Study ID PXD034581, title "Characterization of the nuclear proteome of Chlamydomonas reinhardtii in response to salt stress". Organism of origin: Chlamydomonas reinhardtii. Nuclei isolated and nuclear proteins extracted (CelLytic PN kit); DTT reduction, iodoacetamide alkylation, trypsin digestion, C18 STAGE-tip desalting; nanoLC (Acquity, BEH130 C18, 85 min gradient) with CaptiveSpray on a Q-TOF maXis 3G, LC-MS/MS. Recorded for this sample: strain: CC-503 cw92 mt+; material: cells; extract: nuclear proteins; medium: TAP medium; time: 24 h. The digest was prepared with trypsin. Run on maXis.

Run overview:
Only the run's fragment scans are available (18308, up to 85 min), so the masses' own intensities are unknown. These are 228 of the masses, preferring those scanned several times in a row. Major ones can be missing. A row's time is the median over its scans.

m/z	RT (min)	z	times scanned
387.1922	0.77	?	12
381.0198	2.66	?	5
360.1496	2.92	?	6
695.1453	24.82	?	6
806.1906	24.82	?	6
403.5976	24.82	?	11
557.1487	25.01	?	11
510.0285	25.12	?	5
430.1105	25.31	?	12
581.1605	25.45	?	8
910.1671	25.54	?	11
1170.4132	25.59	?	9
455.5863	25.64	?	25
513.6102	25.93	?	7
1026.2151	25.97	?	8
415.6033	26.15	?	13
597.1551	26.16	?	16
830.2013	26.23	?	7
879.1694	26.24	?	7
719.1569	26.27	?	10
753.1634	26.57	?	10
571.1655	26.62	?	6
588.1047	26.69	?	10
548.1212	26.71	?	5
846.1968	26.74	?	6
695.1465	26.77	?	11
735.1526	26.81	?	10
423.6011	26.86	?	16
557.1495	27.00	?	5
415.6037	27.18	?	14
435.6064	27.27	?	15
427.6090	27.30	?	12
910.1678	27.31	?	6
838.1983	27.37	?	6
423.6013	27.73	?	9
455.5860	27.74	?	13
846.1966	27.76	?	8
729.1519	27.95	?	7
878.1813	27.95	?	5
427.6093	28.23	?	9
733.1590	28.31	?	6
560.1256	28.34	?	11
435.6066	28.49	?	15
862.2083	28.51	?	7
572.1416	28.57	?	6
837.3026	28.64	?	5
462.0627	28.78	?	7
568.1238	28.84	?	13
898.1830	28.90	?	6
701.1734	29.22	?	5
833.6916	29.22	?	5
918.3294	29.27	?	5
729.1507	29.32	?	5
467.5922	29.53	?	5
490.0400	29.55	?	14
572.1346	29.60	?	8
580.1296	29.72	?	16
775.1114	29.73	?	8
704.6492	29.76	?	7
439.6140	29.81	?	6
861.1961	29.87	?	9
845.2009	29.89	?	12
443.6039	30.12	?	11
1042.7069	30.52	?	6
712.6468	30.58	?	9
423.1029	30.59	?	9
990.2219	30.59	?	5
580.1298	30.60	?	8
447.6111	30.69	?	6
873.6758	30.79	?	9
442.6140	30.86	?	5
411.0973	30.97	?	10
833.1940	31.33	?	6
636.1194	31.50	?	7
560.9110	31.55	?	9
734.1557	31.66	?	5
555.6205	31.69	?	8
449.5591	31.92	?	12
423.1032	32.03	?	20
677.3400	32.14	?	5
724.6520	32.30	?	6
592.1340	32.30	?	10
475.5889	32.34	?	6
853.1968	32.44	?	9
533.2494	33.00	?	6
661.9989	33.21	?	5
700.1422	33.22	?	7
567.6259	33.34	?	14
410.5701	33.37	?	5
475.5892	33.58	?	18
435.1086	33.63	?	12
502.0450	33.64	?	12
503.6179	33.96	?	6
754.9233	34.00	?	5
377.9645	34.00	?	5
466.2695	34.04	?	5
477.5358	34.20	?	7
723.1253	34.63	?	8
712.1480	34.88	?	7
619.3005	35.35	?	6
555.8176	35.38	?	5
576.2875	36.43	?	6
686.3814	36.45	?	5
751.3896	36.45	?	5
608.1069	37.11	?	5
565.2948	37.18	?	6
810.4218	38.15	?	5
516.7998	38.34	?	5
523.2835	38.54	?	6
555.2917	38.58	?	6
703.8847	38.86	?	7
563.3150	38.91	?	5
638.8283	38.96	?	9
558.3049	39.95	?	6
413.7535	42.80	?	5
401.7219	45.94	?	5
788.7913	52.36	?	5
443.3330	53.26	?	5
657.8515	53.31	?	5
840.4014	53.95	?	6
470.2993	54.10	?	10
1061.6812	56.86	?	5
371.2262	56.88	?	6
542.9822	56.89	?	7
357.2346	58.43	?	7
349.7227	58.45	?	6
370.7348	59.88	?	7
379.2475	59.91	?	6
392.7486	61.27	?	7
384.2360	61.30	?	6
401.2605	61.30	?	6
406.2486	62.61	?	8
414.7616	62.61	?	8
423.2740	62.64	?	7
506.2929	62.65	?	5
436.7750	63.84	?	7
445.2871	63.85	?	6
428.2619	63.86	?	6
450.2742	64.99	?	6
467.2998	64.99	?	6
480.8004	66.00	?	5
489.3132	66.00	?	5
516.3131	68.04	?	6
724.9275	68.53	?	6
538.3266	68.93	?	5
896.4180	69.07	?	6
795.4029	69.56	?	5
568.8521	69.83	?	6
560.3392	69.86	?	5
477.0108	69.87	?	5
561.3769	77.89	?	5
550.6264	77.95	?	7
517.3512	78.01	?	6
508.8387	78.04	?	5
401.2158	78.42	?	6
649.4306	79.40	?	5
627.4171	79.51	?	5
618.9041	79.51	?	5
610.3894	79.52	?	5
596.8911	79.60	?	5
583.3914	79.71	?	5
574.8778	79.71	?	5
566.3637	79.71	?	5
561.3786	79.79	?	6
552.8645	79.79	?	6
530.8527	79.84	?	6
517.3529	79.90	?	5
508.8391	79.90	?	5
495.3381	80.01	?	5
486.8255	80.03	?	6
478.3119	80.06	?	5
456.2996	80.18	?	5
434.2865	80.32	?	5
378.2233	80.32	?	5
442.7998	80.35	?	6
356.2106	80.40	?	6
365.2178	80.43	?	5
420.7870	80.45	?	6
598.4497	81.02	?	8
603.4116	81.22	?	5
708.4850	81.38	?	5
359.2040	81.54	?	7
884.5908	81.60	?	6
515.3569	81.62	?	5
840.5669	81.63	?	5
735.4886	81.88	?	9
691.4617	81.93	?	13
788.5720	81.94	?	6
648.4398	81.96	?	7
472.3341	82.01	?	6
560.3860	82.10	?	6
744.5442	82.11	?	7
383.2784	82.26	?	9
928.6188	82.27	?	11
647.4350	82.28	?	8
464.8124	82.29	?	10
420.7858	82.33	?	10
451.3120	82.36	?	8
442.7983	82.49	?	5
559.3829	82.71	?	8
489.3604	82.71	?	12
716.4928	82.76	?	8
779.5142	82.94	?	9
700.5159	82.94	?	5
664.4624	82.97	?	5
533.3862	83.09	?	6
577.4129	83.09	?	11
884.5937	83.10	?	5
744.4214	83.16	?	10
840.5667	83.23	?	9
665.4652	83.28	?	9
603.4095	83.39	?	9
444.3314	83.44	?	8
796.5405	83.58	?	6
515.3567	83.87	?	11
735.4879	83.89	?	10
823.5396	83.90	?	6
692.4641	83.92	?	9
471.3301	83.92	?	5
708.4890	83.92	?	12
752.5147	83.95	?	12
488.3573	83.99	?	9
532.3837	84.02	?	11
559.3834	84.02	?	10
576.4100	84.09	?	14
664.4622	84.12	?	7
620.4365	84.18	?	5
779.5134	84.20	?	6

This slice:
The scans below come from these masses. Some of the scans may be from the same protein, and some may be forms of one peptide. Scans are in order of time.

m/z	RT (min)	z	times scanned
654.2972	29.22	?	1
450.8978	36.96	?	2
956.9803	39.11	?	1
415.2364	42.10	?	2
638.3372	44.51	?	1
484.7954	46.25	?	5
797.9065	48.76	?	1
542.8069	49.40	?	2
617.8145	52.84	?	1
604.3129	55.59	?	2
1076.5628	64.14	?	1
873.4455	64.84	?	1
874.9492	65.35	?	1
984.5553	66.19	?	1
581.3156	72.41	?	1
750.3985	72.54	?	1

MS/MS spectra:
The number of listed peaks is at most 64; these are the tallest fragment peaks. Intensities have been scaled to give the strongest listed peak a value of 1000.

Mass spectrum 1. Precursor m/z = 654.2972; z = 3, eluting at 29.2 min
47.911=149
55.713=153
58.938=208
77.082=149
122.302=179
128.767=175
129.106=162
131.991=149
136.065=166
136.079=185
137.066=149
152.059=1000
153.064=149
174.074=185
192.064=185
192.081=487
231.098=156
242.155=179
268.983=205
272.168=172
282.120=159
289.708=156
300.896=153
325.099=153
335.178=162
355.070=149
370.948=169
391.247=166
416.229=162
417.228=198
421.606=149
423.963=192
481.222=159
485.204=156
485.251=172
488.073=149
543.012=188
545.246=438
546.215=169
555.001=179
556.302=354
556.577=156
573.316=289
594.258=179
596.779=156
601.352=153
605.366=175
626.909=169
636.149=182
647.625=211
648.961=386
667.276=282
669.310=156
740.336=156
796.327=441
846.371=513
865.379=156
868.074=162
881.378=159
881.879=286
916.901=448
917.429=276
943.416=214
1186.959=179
Annotation:
| m/z | ion |
|---|---|
| 573.316 | y6 |
| 545.246 | y10++ |
| 667.276 | y12++ |
| 796.327 | y14++ |
| 881.378 | y16++ |
| 916.901 | y17++ |
| 865.379 | b16++ |
| 485.251 | y5-NH3 |
| 556.302 | y6-NH3 |
| 943.416 | y9-NH3 |
| 594.258 | y11-NH3++ |
| 740.336 | b7-NH3 |
| 881.879 | y16++ M+1 |
Interpretation: KAAVEEEDEEEEAGGRGR
Reliability: very likely, 90%
Could also be: none

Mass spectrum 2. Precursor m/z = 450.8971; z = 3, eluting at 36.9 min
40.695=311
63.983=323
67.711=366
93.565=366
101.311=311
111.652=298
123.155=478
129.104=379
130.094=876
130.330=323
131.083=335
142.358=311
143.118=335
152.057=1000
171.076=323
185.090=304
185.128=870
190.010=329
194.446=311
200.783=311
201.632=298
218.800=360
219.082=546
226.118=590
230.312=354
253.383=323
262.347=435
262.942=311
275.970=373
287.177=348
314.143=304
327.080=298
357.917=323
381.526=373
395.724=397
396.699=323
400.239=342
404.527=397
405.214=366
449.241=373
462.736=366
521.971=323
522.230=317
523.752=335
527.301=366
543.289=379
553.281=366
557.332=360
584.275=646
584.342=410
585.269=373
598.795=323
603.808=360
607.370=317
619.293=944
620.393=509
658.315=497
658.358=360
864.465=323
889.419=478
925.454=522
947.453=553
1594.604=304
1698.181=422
Annotation:
| m/z | ion |
|---|---|
| 553.281 | y5 |
| 405.214 | y7++ |
| 462.736 | y8++ |
| 619.293 | y12++ |
| 185.128 | b2 |
Interpretation: IAGGQDKQGFAMK
Reliability: very likely, 90%
Could also be: none

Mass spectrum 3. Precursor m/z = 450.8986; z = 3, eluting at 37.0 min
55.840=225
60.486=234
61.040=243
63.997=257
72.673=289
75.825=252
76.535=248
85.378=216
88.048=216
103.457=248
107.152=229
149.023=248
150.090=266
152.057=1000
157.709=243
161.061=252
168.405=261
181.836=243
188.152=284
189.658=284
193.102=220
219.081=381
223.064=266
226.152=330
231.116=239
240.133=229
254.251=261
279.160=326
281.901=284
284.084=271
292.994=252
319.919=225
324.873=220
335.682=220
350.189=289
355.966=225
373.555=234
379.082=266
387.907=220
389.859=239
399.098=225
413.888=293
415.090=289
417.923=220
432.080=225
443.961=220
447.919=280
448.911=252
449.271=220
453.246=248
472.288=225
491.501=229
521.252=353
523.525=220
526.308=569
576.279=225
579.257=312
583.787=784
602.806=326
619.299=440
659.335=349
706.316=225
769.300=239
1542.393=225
Annotation:
| m/z | ion |
|---|---|
| 583.787 | y11++ |
| 619.299 | y12++ |
| 335.682 | b7++ |
Interpretation: IAGGQDKQGFAMK
Reliability: very likely, 90%
Could also be: none

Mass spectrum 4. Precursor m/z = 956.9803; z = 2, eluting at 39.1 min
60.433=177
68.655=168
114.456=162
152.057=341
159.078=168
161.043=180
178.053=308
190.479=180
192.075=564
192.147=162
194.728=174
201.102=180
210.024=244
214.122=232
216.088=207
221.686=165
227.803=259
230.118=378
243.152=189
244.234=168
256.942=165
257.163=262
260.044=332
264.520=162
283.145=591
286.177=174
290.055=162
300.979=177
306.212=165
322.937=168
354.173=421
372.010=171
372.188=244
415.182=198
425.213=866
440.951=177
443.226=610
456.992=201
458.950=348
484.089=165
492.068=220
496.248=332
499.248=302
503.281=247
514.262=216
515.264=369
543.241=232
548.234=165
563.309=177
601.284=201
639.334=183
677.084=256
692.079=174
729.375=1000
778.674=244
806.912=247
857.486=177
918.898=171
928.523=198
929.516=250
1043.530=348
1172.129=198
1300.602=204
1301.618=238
Annotation:
| m/z | ion |
|---|---|
| 503.281 | y5 |
| 729.375 | y7 |
| 857.486 | y8 |
| 928.523 | y9 |
| 1043.530 | y10 |
| 806.912 | y17++ |
| 159.078 | b2 |
| 372.188 | b5 |
| 443.226 | b6 |
| 514.262 | b7 |
| 283.145 | b4-H2O |
| 354.173 | b5-H2O |
| 425.213 | b6-H2O |
| 496.248 | b7-H2O |
| 415.182 | int PEST |
Interpretation: SAAAAAAVADADAKPESTAPK
Reliability: near certain, 99%
Could also be: none

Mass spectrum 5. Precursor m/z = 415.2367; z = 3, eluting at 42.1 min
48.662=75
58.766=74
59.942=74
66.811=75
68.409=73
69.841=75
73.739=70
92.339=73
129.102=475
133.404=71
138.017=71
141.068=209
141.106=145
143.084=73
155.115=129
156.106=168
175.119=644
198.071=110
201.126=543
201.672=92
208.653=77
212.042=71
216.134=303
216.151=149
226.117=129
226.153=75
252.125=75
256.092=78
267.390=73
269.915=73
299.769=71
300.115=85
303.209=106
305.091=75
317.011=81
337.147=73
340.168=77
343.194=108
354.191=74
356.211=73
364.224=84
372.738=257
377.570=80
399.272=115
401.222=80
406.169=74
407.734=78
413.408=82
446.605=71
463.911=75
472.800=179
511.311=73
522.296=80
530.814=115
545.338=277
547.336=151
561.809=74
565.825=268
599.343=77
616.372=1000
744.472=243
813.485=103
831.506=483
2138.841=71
Annotation:
| m/z | ion |
|---|---|
| 175.119 | y1 |
| 303.209 | y2 |
| 208.653 | y3++ |
| 545.338 | y4 |
| 616.372 | y5 |
| 744.472 | y6 |
| 372.738 | y6++ |
| 831.506 | y7 |
| 472.800 | y8++ |
| 565.825 | y10++ |
| 300.115 | b3 |
| 399.272 | y3-NH3 |
| 599.343 | y5-NH3 |
| 364.224 | y6-NH3++ |
| 813.485 | y7-H2O |
| 216.134 | int SK |
Interpretation: [+42.0106]-AADISKAELKR
Reliability: near certain, 99%
Could also be: none

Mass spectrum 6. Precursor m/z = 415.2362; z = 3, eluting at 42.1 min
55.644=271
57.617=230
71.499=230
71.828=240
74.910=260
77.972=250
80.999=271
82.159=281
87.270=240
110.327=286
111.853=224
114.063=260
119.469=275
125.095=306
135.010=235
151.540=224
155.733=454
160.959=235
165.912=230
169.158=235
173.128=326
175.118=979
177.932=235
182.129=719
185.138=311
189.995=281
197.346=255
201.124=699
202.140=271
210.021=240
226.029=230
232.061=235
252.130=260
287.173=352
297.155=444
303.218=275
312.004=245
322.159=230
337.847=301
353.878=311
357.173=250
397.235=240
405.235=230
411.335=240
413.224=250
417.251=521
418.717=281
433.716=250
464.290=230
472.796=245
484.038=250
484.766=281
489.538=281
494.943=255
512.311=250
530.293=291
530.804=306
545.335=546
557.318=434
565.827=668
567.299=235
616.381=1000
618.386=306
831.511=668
The same precursor as scan 5 and at about the same time. Shared peaks include that scan's y1, y2, y4, y5, y7, y8++ and y10++.
Annotation:
| m/z | ion |
|---|---|
| 175.118 | y1 |
| 303.218 | y2 |
| 545.335 | y4 |
| 616.381 | y5 |
| 831.511 | y7 |
| 472.796 | y8++ |
| 353.878 | y9+++ |
| 565.827 | y10++ |
| 464.290 | y8-NH3++ |
| 557.318 | y10-NH3++ |
| 287.173 | int SKA |
Interpretation: [+42.0106]-AADISKAELKR
Reliability: near certain, 98%
Could also be: none

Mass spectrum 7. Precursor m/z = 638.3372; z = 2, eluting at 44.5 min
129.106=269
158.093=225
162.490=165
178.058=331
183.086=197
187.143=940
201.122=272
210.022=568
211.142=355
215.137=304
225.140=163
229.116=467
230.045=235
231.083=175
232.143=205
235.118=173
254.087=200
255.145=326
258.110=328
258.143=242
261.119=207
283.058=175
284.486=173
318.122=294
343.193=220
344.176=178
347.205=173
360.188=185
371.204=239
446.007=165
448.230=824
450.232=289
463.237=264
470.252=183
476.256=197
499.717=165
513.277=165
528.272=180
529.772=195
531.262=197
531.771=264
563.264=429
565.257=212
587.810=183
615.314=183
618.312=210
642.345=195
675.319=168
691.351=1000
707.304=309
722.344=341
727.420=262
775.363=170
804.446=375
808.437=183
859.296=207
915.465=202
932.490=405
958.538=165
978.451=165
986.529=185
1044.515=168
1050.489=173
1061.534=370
Annotation:
| m/z | ion |
|---|---|
| 448.230 | y3 |
| 563.264 | y4 |
| 691.351 | y5 |
| 804.446 | y6 |
| 932.490 | y7 |
| 1061.534 | y8 |
| 531.262 | y8++ |
| 587.810 | y9++ |
| 215.137 | b2 |
| 344.176 | b3 |
| 158.093 | y1-NH3 |
| 318.122 | y2-NH3 |
| 915.465 | y7-NH3 |
| 1044.515 | y8-NH3 |
| 187.143 | a2 |
Interpretation: TIEQLKDIC[+57.0215]R
Reliability: near certain, 99%
Could also be: none

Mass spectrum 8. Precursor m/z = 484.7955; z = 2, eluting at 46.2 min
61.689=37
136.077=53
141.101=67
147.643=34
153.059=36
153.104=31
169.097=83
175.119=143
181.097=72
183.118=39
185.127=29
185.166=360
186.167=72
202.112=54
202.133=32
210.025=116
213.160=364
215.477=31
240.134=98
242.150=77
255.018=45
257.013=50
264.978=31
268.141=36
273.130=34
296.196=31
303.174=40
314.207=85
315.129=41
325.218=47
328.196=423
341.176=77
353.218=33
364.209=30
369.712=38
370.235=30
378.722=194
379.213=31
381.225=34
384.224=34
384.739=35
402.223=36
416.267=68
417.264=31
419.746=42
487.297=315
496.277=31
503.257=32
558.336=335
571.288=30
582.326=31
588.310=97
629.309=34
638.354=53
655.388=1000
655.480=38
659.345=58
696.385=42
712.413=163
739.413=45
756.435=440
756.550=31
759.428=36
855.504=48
Annotation:
| m/z | ion |
|---|---|
| 175.119 | y1 |
| 303.174 | y2 |
| 487.297 | y4 |
| 558.336 | y5 |
| 655.388 | y6 |
| 328.196 | y6++ |
| 756.435 | y7 |
| 378.722 | y7++ |
| 855.504 | y8 |
| 213.160 | b2 |
| 314.207 | b3 |
| 638.354 | y6-NH3 |
| 739.413 | y7-NH3 |
| 369.712 | y7-H2O++ |
| 419.746 | y8-NH3++ |
| 296.196 | b3-H2O |
| 185.166 | a2 |
| 141.101 | int PA-CO |
| 169.097 | int PA |
| 185.127 | int AL |
| 240.134 | int PAA |
| 242.150 | int LQ |
| 353.218 | int PAAL |
| 384.224 | int AALQ |
| 186.167 | a2 M+1 |
Interpretation: LVTPAALQR
Reliability: near certain, 99%
Could also be: none

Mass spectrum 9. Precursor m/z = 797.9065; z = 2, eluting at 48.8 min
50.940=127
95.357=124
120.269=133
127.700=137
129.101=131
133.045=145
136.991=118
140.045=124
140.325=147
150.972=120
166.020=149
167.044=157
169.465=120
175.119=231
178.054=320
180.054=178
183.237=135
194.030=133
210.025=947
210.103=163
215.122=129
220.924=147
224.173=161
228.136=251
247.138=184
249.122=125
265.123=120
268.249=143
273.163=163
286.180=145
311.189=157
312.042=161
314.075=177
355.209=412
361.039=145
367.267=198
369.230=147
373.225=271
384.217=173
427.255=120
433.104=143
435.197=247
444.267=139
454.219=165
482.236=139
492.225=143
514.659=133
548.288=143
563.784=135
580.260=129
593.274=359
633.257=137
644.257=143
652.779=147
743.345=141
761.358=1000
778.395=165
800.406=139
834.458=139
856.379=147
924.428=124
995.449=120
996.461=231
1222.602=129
Annotation:
| m/z | ion |
|---|---|
| 435.197 | y3 |
| 492.225 | y4 |
| 593.274 | y5 |
| 761.358 | y7 |
| 924.428 | y8 |
| 995.449 | y9 |
| 1222.602 | y11 |
| 373.225 | b3 |
| 834.458 | b7 |
| 129.101 | y1-H2O |
| 743.345 | y7-H2O |
| 355.209 | b3-H2O |
Interpretation: MKLNIAYPATGC[+57.0215]QK
Reliability: near certain, 99%
Could also be: none

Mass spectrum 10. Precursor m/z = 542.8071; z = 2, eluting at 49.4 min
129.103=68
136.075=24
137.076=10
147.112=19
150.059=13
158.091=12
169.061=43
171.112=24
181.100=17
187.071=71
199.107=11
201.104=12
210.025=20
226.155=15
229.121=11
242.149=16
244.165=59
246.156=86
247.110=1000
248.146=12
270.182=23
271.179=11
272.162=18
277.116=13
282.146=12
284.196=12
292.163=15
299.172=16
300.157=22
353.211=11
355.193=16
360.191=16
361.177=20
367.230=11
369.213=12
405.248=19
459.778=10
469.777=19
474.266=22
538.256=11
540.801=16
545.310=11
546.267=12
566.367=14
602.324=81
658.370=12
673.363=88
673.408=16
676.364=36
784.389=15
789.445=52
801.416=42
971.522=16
Annotation:
| m/z | ion |
|---|---|
| 246.156 | y2 |
| 361.177 | y3 |
| 474.266 | y4 |
| 545.310 | y5 |
| 602.324 | y6 |
| 673.363 | y7 |
| 801.416 | y8 |
| 971.522 | y10 |
| 171.112 | b2 |
| 284.196 | b3 |
| 158.091 | y1-NH3 |
| 784.389 | y8-NH3 |
Interpretation: LGLQAGALDAR
Reliability: near certain, 99%
Could also be: none

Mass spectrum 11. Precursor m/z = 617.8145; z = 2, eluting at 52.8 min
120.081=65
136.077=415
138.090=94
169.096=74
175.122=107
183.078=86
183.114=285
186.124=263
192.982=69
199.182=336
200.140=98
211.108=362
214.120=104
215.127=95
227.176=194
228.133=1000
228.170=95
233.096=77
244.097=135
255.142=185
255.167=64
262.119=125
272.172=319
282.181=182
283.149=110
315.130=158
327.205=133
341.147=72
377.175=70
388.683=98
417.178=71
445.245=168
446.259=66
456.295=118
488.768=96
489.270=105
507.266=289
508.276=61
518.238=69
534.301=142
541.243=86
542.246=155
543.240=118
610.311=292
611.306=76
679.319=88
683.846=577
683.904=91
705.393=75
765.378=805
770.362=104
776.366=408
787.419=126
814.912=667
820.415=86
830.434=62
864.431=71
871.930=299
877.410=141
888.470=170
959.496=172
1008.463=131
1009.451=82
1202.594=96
Annotation:
| m/z | ion |
|---|---|
| 175.122 | y1 |
| 507.266 | y4 |
| 679.319 | y6 |
| 776.366 | y7 |
| 388.683 | y7++ |
| 877.410 | y8 |
| 1008.463 | y9 |
| 227.176 | b2 |
| 199.182 | a2 |
| 120.081 | immonium F |
Interpretation: LLMTPGDQGFR
Reliability: near certain, 99%
Could also be: none

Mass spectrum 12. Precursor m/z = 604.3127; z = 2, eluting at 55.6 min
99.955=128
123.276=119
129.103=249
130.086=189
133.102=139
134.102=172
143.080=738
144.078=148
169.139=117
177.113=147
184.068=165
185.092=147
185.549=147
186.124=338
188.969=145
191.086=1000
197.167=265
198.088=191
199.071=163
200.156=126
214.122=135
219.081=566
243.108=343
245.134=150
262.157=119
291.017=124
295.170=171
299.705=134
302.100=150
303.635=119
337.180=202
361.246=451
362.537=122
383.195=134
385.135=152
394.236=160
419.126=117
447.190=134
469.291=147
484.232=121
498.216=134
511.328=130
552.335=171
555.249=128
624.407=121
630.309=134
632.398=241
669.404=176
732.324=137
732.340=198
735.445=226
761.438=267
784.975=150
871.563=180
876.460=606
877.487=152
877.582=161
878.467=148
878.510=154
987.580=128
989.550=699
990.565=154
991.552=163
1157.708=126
Annotation:
| m/z | ion |
|---|---|
| 361.246 | y3 |
| 632.398 | y6 |
| 761.438 | y7 |
| 876.460 | y8 |
| 989.550 | y9 |
| 219.081 | b2 |
| 447.190 | b4 |
| 129.103 | y1-H2O |
| 130.086 | y1-NH3 |
| 191.086 | a2 |
| 302.100 | int DEG |
Interpretation: SMLDEGTLTLK
Reliability: near certain, 99%
Could also be: none

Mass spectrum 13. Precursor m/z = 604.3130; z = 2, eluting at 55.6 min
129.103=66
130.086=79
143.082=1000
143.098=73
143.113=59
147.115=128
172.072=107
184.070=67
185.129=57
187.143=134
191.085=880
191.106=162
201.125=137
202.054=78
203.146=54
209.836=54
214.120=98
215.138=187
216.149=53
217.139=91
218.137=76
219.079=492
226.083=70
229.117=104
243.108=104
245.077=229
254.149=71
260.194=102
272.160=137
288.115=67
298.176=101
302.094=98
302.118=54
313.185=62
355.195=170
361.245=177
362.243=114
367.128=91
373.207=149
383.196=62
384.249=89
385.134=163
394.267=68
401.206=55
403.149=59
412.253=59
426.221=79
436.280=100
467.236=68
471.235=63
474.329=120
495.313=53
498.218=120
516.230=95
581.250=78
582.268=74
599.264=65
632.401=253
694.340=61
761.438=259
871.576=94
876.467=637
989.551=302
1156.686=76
The same precursor as scan 12 and at about the same time. Shared peaks include scan 12's b2, y3, y6, y7, y8 and y9.
Annotation:
| m/z | ion |
|---|---|
| 147.115 | y1 |
| 260.194 | y2 |
| 361.245 | y3 |
| 474.329 | y4 |
| 632.401 | y6 |
| 761.438 | y7 |
| 876.467 | y8 |
| 989.551 | y9 |
| 219.079 | b2 |
| 129.103 | y1-H2O |
| 130.086 | y1-NH3 |
| 191.085 | a2 |
| 254.149 | int GTL-H2O |
| 272.160 | int GTL |
| 373.207 | int GTLT |
| 401.206 | int EGTL |
| 403.149 | int DEGT |
Interpretation: SMLDEGTLTLK
Reliability: near certain, 99%
Could also be: none

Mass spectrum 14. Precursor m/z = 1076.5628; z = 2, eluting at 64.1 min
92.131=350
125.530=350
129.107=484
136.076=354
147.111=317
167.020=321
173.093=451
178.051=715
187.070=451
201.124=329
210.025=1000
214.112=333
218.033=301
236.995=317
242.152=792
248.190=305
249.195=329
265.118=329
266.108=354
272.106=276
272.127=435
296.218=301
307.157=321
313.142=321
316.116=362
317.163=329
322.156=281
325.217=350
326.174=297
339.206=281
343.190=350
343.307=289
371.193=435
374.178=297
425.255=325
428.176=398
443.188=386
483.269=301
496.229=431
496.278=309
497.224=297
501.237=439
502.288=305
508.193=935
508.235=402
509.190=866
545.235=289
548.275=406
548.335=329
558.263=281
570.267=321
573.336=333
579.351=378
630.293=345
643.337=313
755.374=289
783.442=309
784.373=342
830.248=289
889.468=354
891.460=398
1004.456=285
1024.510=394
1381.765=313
Annotation:
| m/z | ion |
|---|---|
| 147.111 | y1 |
| 579.351 | y5 |
| 1381.765 | y12 |
| 891.460 | y16++ |
| 242.152 | b3 |
| 371.193 | b4 |
| 136.076 | immonium Y |
Interpretation: VAAEVDGEVLGEEFKGYVLK
Reliability: very likely, 90%
Could also be: none

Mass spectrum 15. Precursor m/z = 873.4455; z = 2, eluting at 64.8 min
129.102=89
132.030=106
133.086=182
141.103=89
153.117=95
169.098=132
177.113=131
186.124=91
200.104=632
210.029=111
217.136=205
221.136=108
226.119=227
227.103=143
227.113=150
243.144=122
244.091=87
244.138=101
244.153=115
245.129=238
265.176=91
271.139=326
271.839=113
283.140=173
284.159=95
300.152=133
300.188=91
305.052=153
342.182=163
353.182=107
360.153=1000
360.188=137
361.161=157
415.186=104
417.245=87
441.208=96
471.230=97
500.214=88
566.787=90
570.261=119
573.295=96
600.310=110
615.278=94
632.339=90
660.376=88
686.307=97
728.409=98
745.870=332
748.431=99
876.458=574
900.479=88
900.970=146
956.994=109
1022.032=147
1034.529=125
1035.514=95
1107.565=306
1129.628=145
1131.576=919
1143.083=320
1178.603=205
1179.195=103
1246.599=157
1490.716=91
Annotation:
| m/z | ion |
|---|---|
| 632.339 | y5 |
| 876.458 | y7 |
| 1034.529 | y9 |
| 1131.576 | y10 |
| 1246.599 | y11 |
| 1490.716 | y13 |
| 745.870 | y13++ |
| 415.186 | y3-NH3 |
| 353.182 | int PSAP |
| 360.153 | int PFD |
| 615.278 | int PFDPSA |
Interpretation: LAAPFDPSAPFSLQER
Reliability: very likely, 90%
Could also be: none

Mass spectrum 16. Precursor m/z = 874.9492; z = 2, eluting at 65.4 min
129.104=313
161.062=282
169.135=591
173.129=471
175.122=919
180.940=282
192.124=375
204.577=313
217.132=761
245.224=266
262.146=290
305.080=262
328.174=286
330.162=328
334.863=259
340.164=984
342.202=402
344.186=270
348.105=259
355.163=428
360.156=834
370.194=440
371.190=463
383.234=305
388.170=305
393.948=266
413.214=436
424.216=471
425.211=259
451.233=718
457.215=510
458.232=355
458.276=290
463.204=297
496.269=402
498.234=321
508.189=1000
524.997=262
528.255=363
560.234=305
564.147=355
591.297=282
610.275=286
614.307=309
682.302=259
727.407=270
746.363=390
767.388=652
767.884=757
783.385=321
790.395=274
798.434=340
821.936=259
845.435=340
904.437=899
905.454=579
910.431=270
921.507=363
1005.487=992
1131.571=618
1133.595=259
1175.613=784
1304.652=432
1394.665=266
Annotation:
| m/z | ion |
|---|---|
| 175.122 | y1 |
| 451.233 | y3 |
| 904.437 | y7 |
| 1005.487 | y8 |
| 1175.613 | y10 |
| 1304.652 | y11 |
| 845.435 | b8 |
| 328.174 | b3-H2O |
Interpretation: IMTVEGLTPEQVFER
Reliability: very likely, 90%
Could also be: none

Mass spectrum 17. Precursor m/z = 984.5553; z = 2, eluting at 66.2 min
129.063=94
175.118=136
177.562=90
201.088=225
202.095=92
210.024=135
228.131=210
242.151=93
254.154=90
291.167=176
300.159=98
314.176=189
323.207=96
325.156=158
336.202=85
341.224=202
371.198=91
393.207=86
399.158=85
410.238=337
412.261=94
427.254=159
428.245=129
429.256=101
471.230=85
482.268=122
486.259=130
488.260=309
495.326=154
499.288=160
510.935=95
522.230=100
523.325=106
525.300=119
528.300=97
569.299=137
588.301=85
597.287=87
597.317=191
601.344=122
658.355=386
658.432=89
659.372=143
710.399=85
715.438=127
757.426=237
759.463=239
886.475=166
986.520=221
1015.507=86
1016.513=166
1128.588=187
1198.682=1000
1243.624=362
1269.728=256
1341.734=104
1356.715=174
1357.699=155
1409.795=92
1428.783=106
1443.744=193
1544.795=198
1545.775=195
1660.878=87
Annotation:
| m/z | ion |
|---|---|
| 175.118 | y1 |
| 658.432 | y6 |
| 759.463 | y7 |
| 1198.682 | y11 |
| 1269.728 | y12 |
| 228.131 | b2 |
| 341.224 | b3 |
| 428.245 | b4 |
| 1409.795 | y14-H2O |
| 323.207 | b3-H2O |
| 410.238 | b4-H2O |
| 523.325 | b5-H2O |
Interpretation: LNLSISAAPQVDTTGLVLR
Reliability: very likely, 90%
Could also be: none

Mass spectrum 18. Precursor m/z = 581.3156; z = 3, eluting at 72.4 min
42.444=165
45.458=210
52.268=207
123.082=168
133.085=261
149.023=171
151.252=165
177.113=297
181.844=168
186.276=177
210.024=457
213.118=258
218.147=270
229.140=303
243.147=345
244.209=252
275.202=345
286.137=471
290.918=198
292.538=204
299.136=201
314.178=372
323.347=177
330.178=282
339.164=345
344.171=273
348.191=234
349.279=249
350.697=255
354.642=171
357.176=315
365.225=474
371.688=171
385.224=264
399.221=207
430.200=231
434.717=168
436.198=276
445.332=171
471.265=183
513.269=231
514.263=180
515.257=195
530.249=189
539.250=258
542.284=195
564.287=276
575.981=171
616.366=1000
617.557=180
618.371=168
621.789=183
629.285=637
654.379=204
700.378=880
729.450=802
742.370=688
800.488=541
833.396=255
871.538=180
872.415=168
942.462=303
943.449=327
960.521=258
Annotation:
| m/z | ion |
|---|---|
| 218.147 | y2 |
| 616.366 | y6 |
| 729.450 | y7 |
| 365.225 | y7++ |
| 800.488 | y8 |
| 871.538 | y9 |
| 243.147 | b2 |
| 314.178 | b3 |
| 385.224 | b4 |
| 514.263 | b5 |
| 629.285 | b6 |
| 742.370 | b7 |
| 371.688 | b7++ |
| 942.462 | b9 |
| 286.137 | int LGD |
| 357.176 | int ALGD |
| 399.221 | int LGDL |
Interpretation: NKAAEDLEAALGDLLAK
Reliability: near certain, 99%
Could also be: none

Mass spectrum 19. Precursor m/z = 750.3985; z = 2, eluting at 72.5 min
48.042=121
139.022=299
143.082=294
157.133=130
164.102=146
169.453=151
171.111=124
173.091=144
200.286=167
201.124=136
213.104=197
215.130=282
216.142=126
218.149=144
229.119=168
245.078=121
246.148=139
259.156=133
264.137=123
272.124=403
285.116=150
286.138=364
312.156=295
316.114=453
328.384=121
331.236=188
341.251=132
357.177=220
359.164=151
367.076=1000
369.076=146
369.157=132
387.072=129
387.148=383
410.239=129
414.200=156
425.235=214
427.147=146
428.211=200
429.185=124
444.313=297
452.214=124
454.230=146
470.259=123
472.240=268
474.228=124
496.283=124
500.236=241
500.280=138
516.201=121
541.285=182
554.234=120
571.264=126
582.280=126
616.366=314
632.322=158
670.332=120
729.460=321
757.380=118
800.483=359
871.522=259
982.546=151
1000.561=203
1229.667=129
Compared with scan 18, this peptide measures about 242.14 Da lighter. The peaks in common include that scan's y2, y6, y7, y8 and y9. Moved by the same mass: that scan's b4 to 143.082 (b2 here), b5 to 272.124 (b3 here), b6 to 387.148 (b4 here), b7 to 500.236 (b5 here).
Annotation:
| m/z | ion |
|---|---|
| 218.149 | y2 |
| 331.236 | y3 |
| 444.313 | y4 |
| 616.366 | y6 |
| 729.460 | y7 |
| 800.483 | y8 |
| 871.522 | y9 |
| 1000.561 | y10 |
| 143.082 | b2 |
| 272.124 | b3 |
| 387.148 | b4 |
| 500.236 | b5 |
| 201.124 | y2-NH3 |
| 982.546 | y10-H2O |
| 472.240 | a5 |
| 286.138 | int LGD |
| 316.114 | int AED |
| 357.177 | int ALGD |
Interpretation: AAEDLEAALGDLLAK
Reliability: near certain, 99%
Could also be: none

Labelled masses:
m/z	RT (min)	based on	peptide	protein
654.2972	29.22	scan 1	KAAVEEEDEEEEAGGRGR	DEK-C domain-containing protein (A0A2K3D6Z9)
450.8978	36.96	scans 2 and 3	IAGGQDKQGFAMK	40S ribosomal protein S6 (A8J1G8)
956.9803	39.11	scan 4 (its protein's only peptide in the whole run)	SAAAAAAVADADAKPESTAPK	PHD-type domain-containing protein (A0A2K3E5Y3) (rests on one peptide)
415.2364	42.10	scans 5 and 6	[+42.0106]-AADISKAELKR	DEK-C domain-containing protein (A0A2K3D6Z9)
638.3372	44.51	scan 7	TIEQLKDIC[+57.0215]R	DEK-C domain-containing protein (A0A2K3D6Z9)
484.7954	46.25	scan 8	LVTPAALQR	40S ribosomal protein S6 (A8J1G8)
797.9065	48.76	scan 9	MKLNIAYPATGC[+57.0215]QK	40S ribosomal protein S6 (A8J1G8)
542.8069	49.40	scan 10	LGLQAGALDAR	DEK-C domain-containing protein (A0A2K3D6Z9)
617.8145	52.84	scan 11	LLMTPGDQGFR	40S ribosomal protein S6 (A8J1G8)
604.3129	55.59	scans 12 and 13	SMLDEGTLTLK	DEK-C domain-containing protein (A0A2K3D6Z9)
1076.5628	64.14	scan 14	VAAEVDGEVLGEEFKGYVLK	40S ribosomal protein S6 (A8J1G8)
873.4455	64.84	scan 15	LAAPFDPSAPFSLQER	Pre-mRNA-processing factor 17 (A0A2K3DUN6)
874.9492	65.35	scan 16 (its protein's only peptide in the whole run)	IMTVEGLTPEQVFER	STEEP1 domain-containing protein (A8IL05) (rests on one peptide)
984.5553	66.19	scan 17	LNLSISAAPQVDTTGLVLR	Pre-mRNA-processing factor 17 (A0A2K3DUN6)
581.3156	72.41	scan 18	NKAAEDLEAALGDLLAK	DEK-C domain-containing protein (A0A2K3D6Z9)
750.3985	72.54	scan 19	AAEDLEAALGDLLAK	DEK-C domain-containing protein (A0A2K3D6Z9)

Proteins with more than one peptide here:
- Scans 1, 5, 6, 7, 10, 12, 13, 18 and 19: 7 peptides of DEK-C domain-containing protein (CHLRE_12g539750v5, A0A2K3D6Z9). These scans cover residues 2-12, 24-34, 44-54, 114-131, 193-202 and 216-232 of its 482 residues.
- Scans 2, 3, 8, 9, 11 and 14: 5 peptides of 40S ribosomal protein S6 (CHLRE_09g400650v5, A8J1G8). These scans cover residues 1-14, 32-64, 75-85 and 183-191 of its 248 residues.
- Scans 15 and 17: 2 peptides of Pre-mRNA-processing factor 17 (CHLRE_04g226450v5, A0A2K3DUN6). These scans cover residues 34-52 and 182-197 of its 576 residues.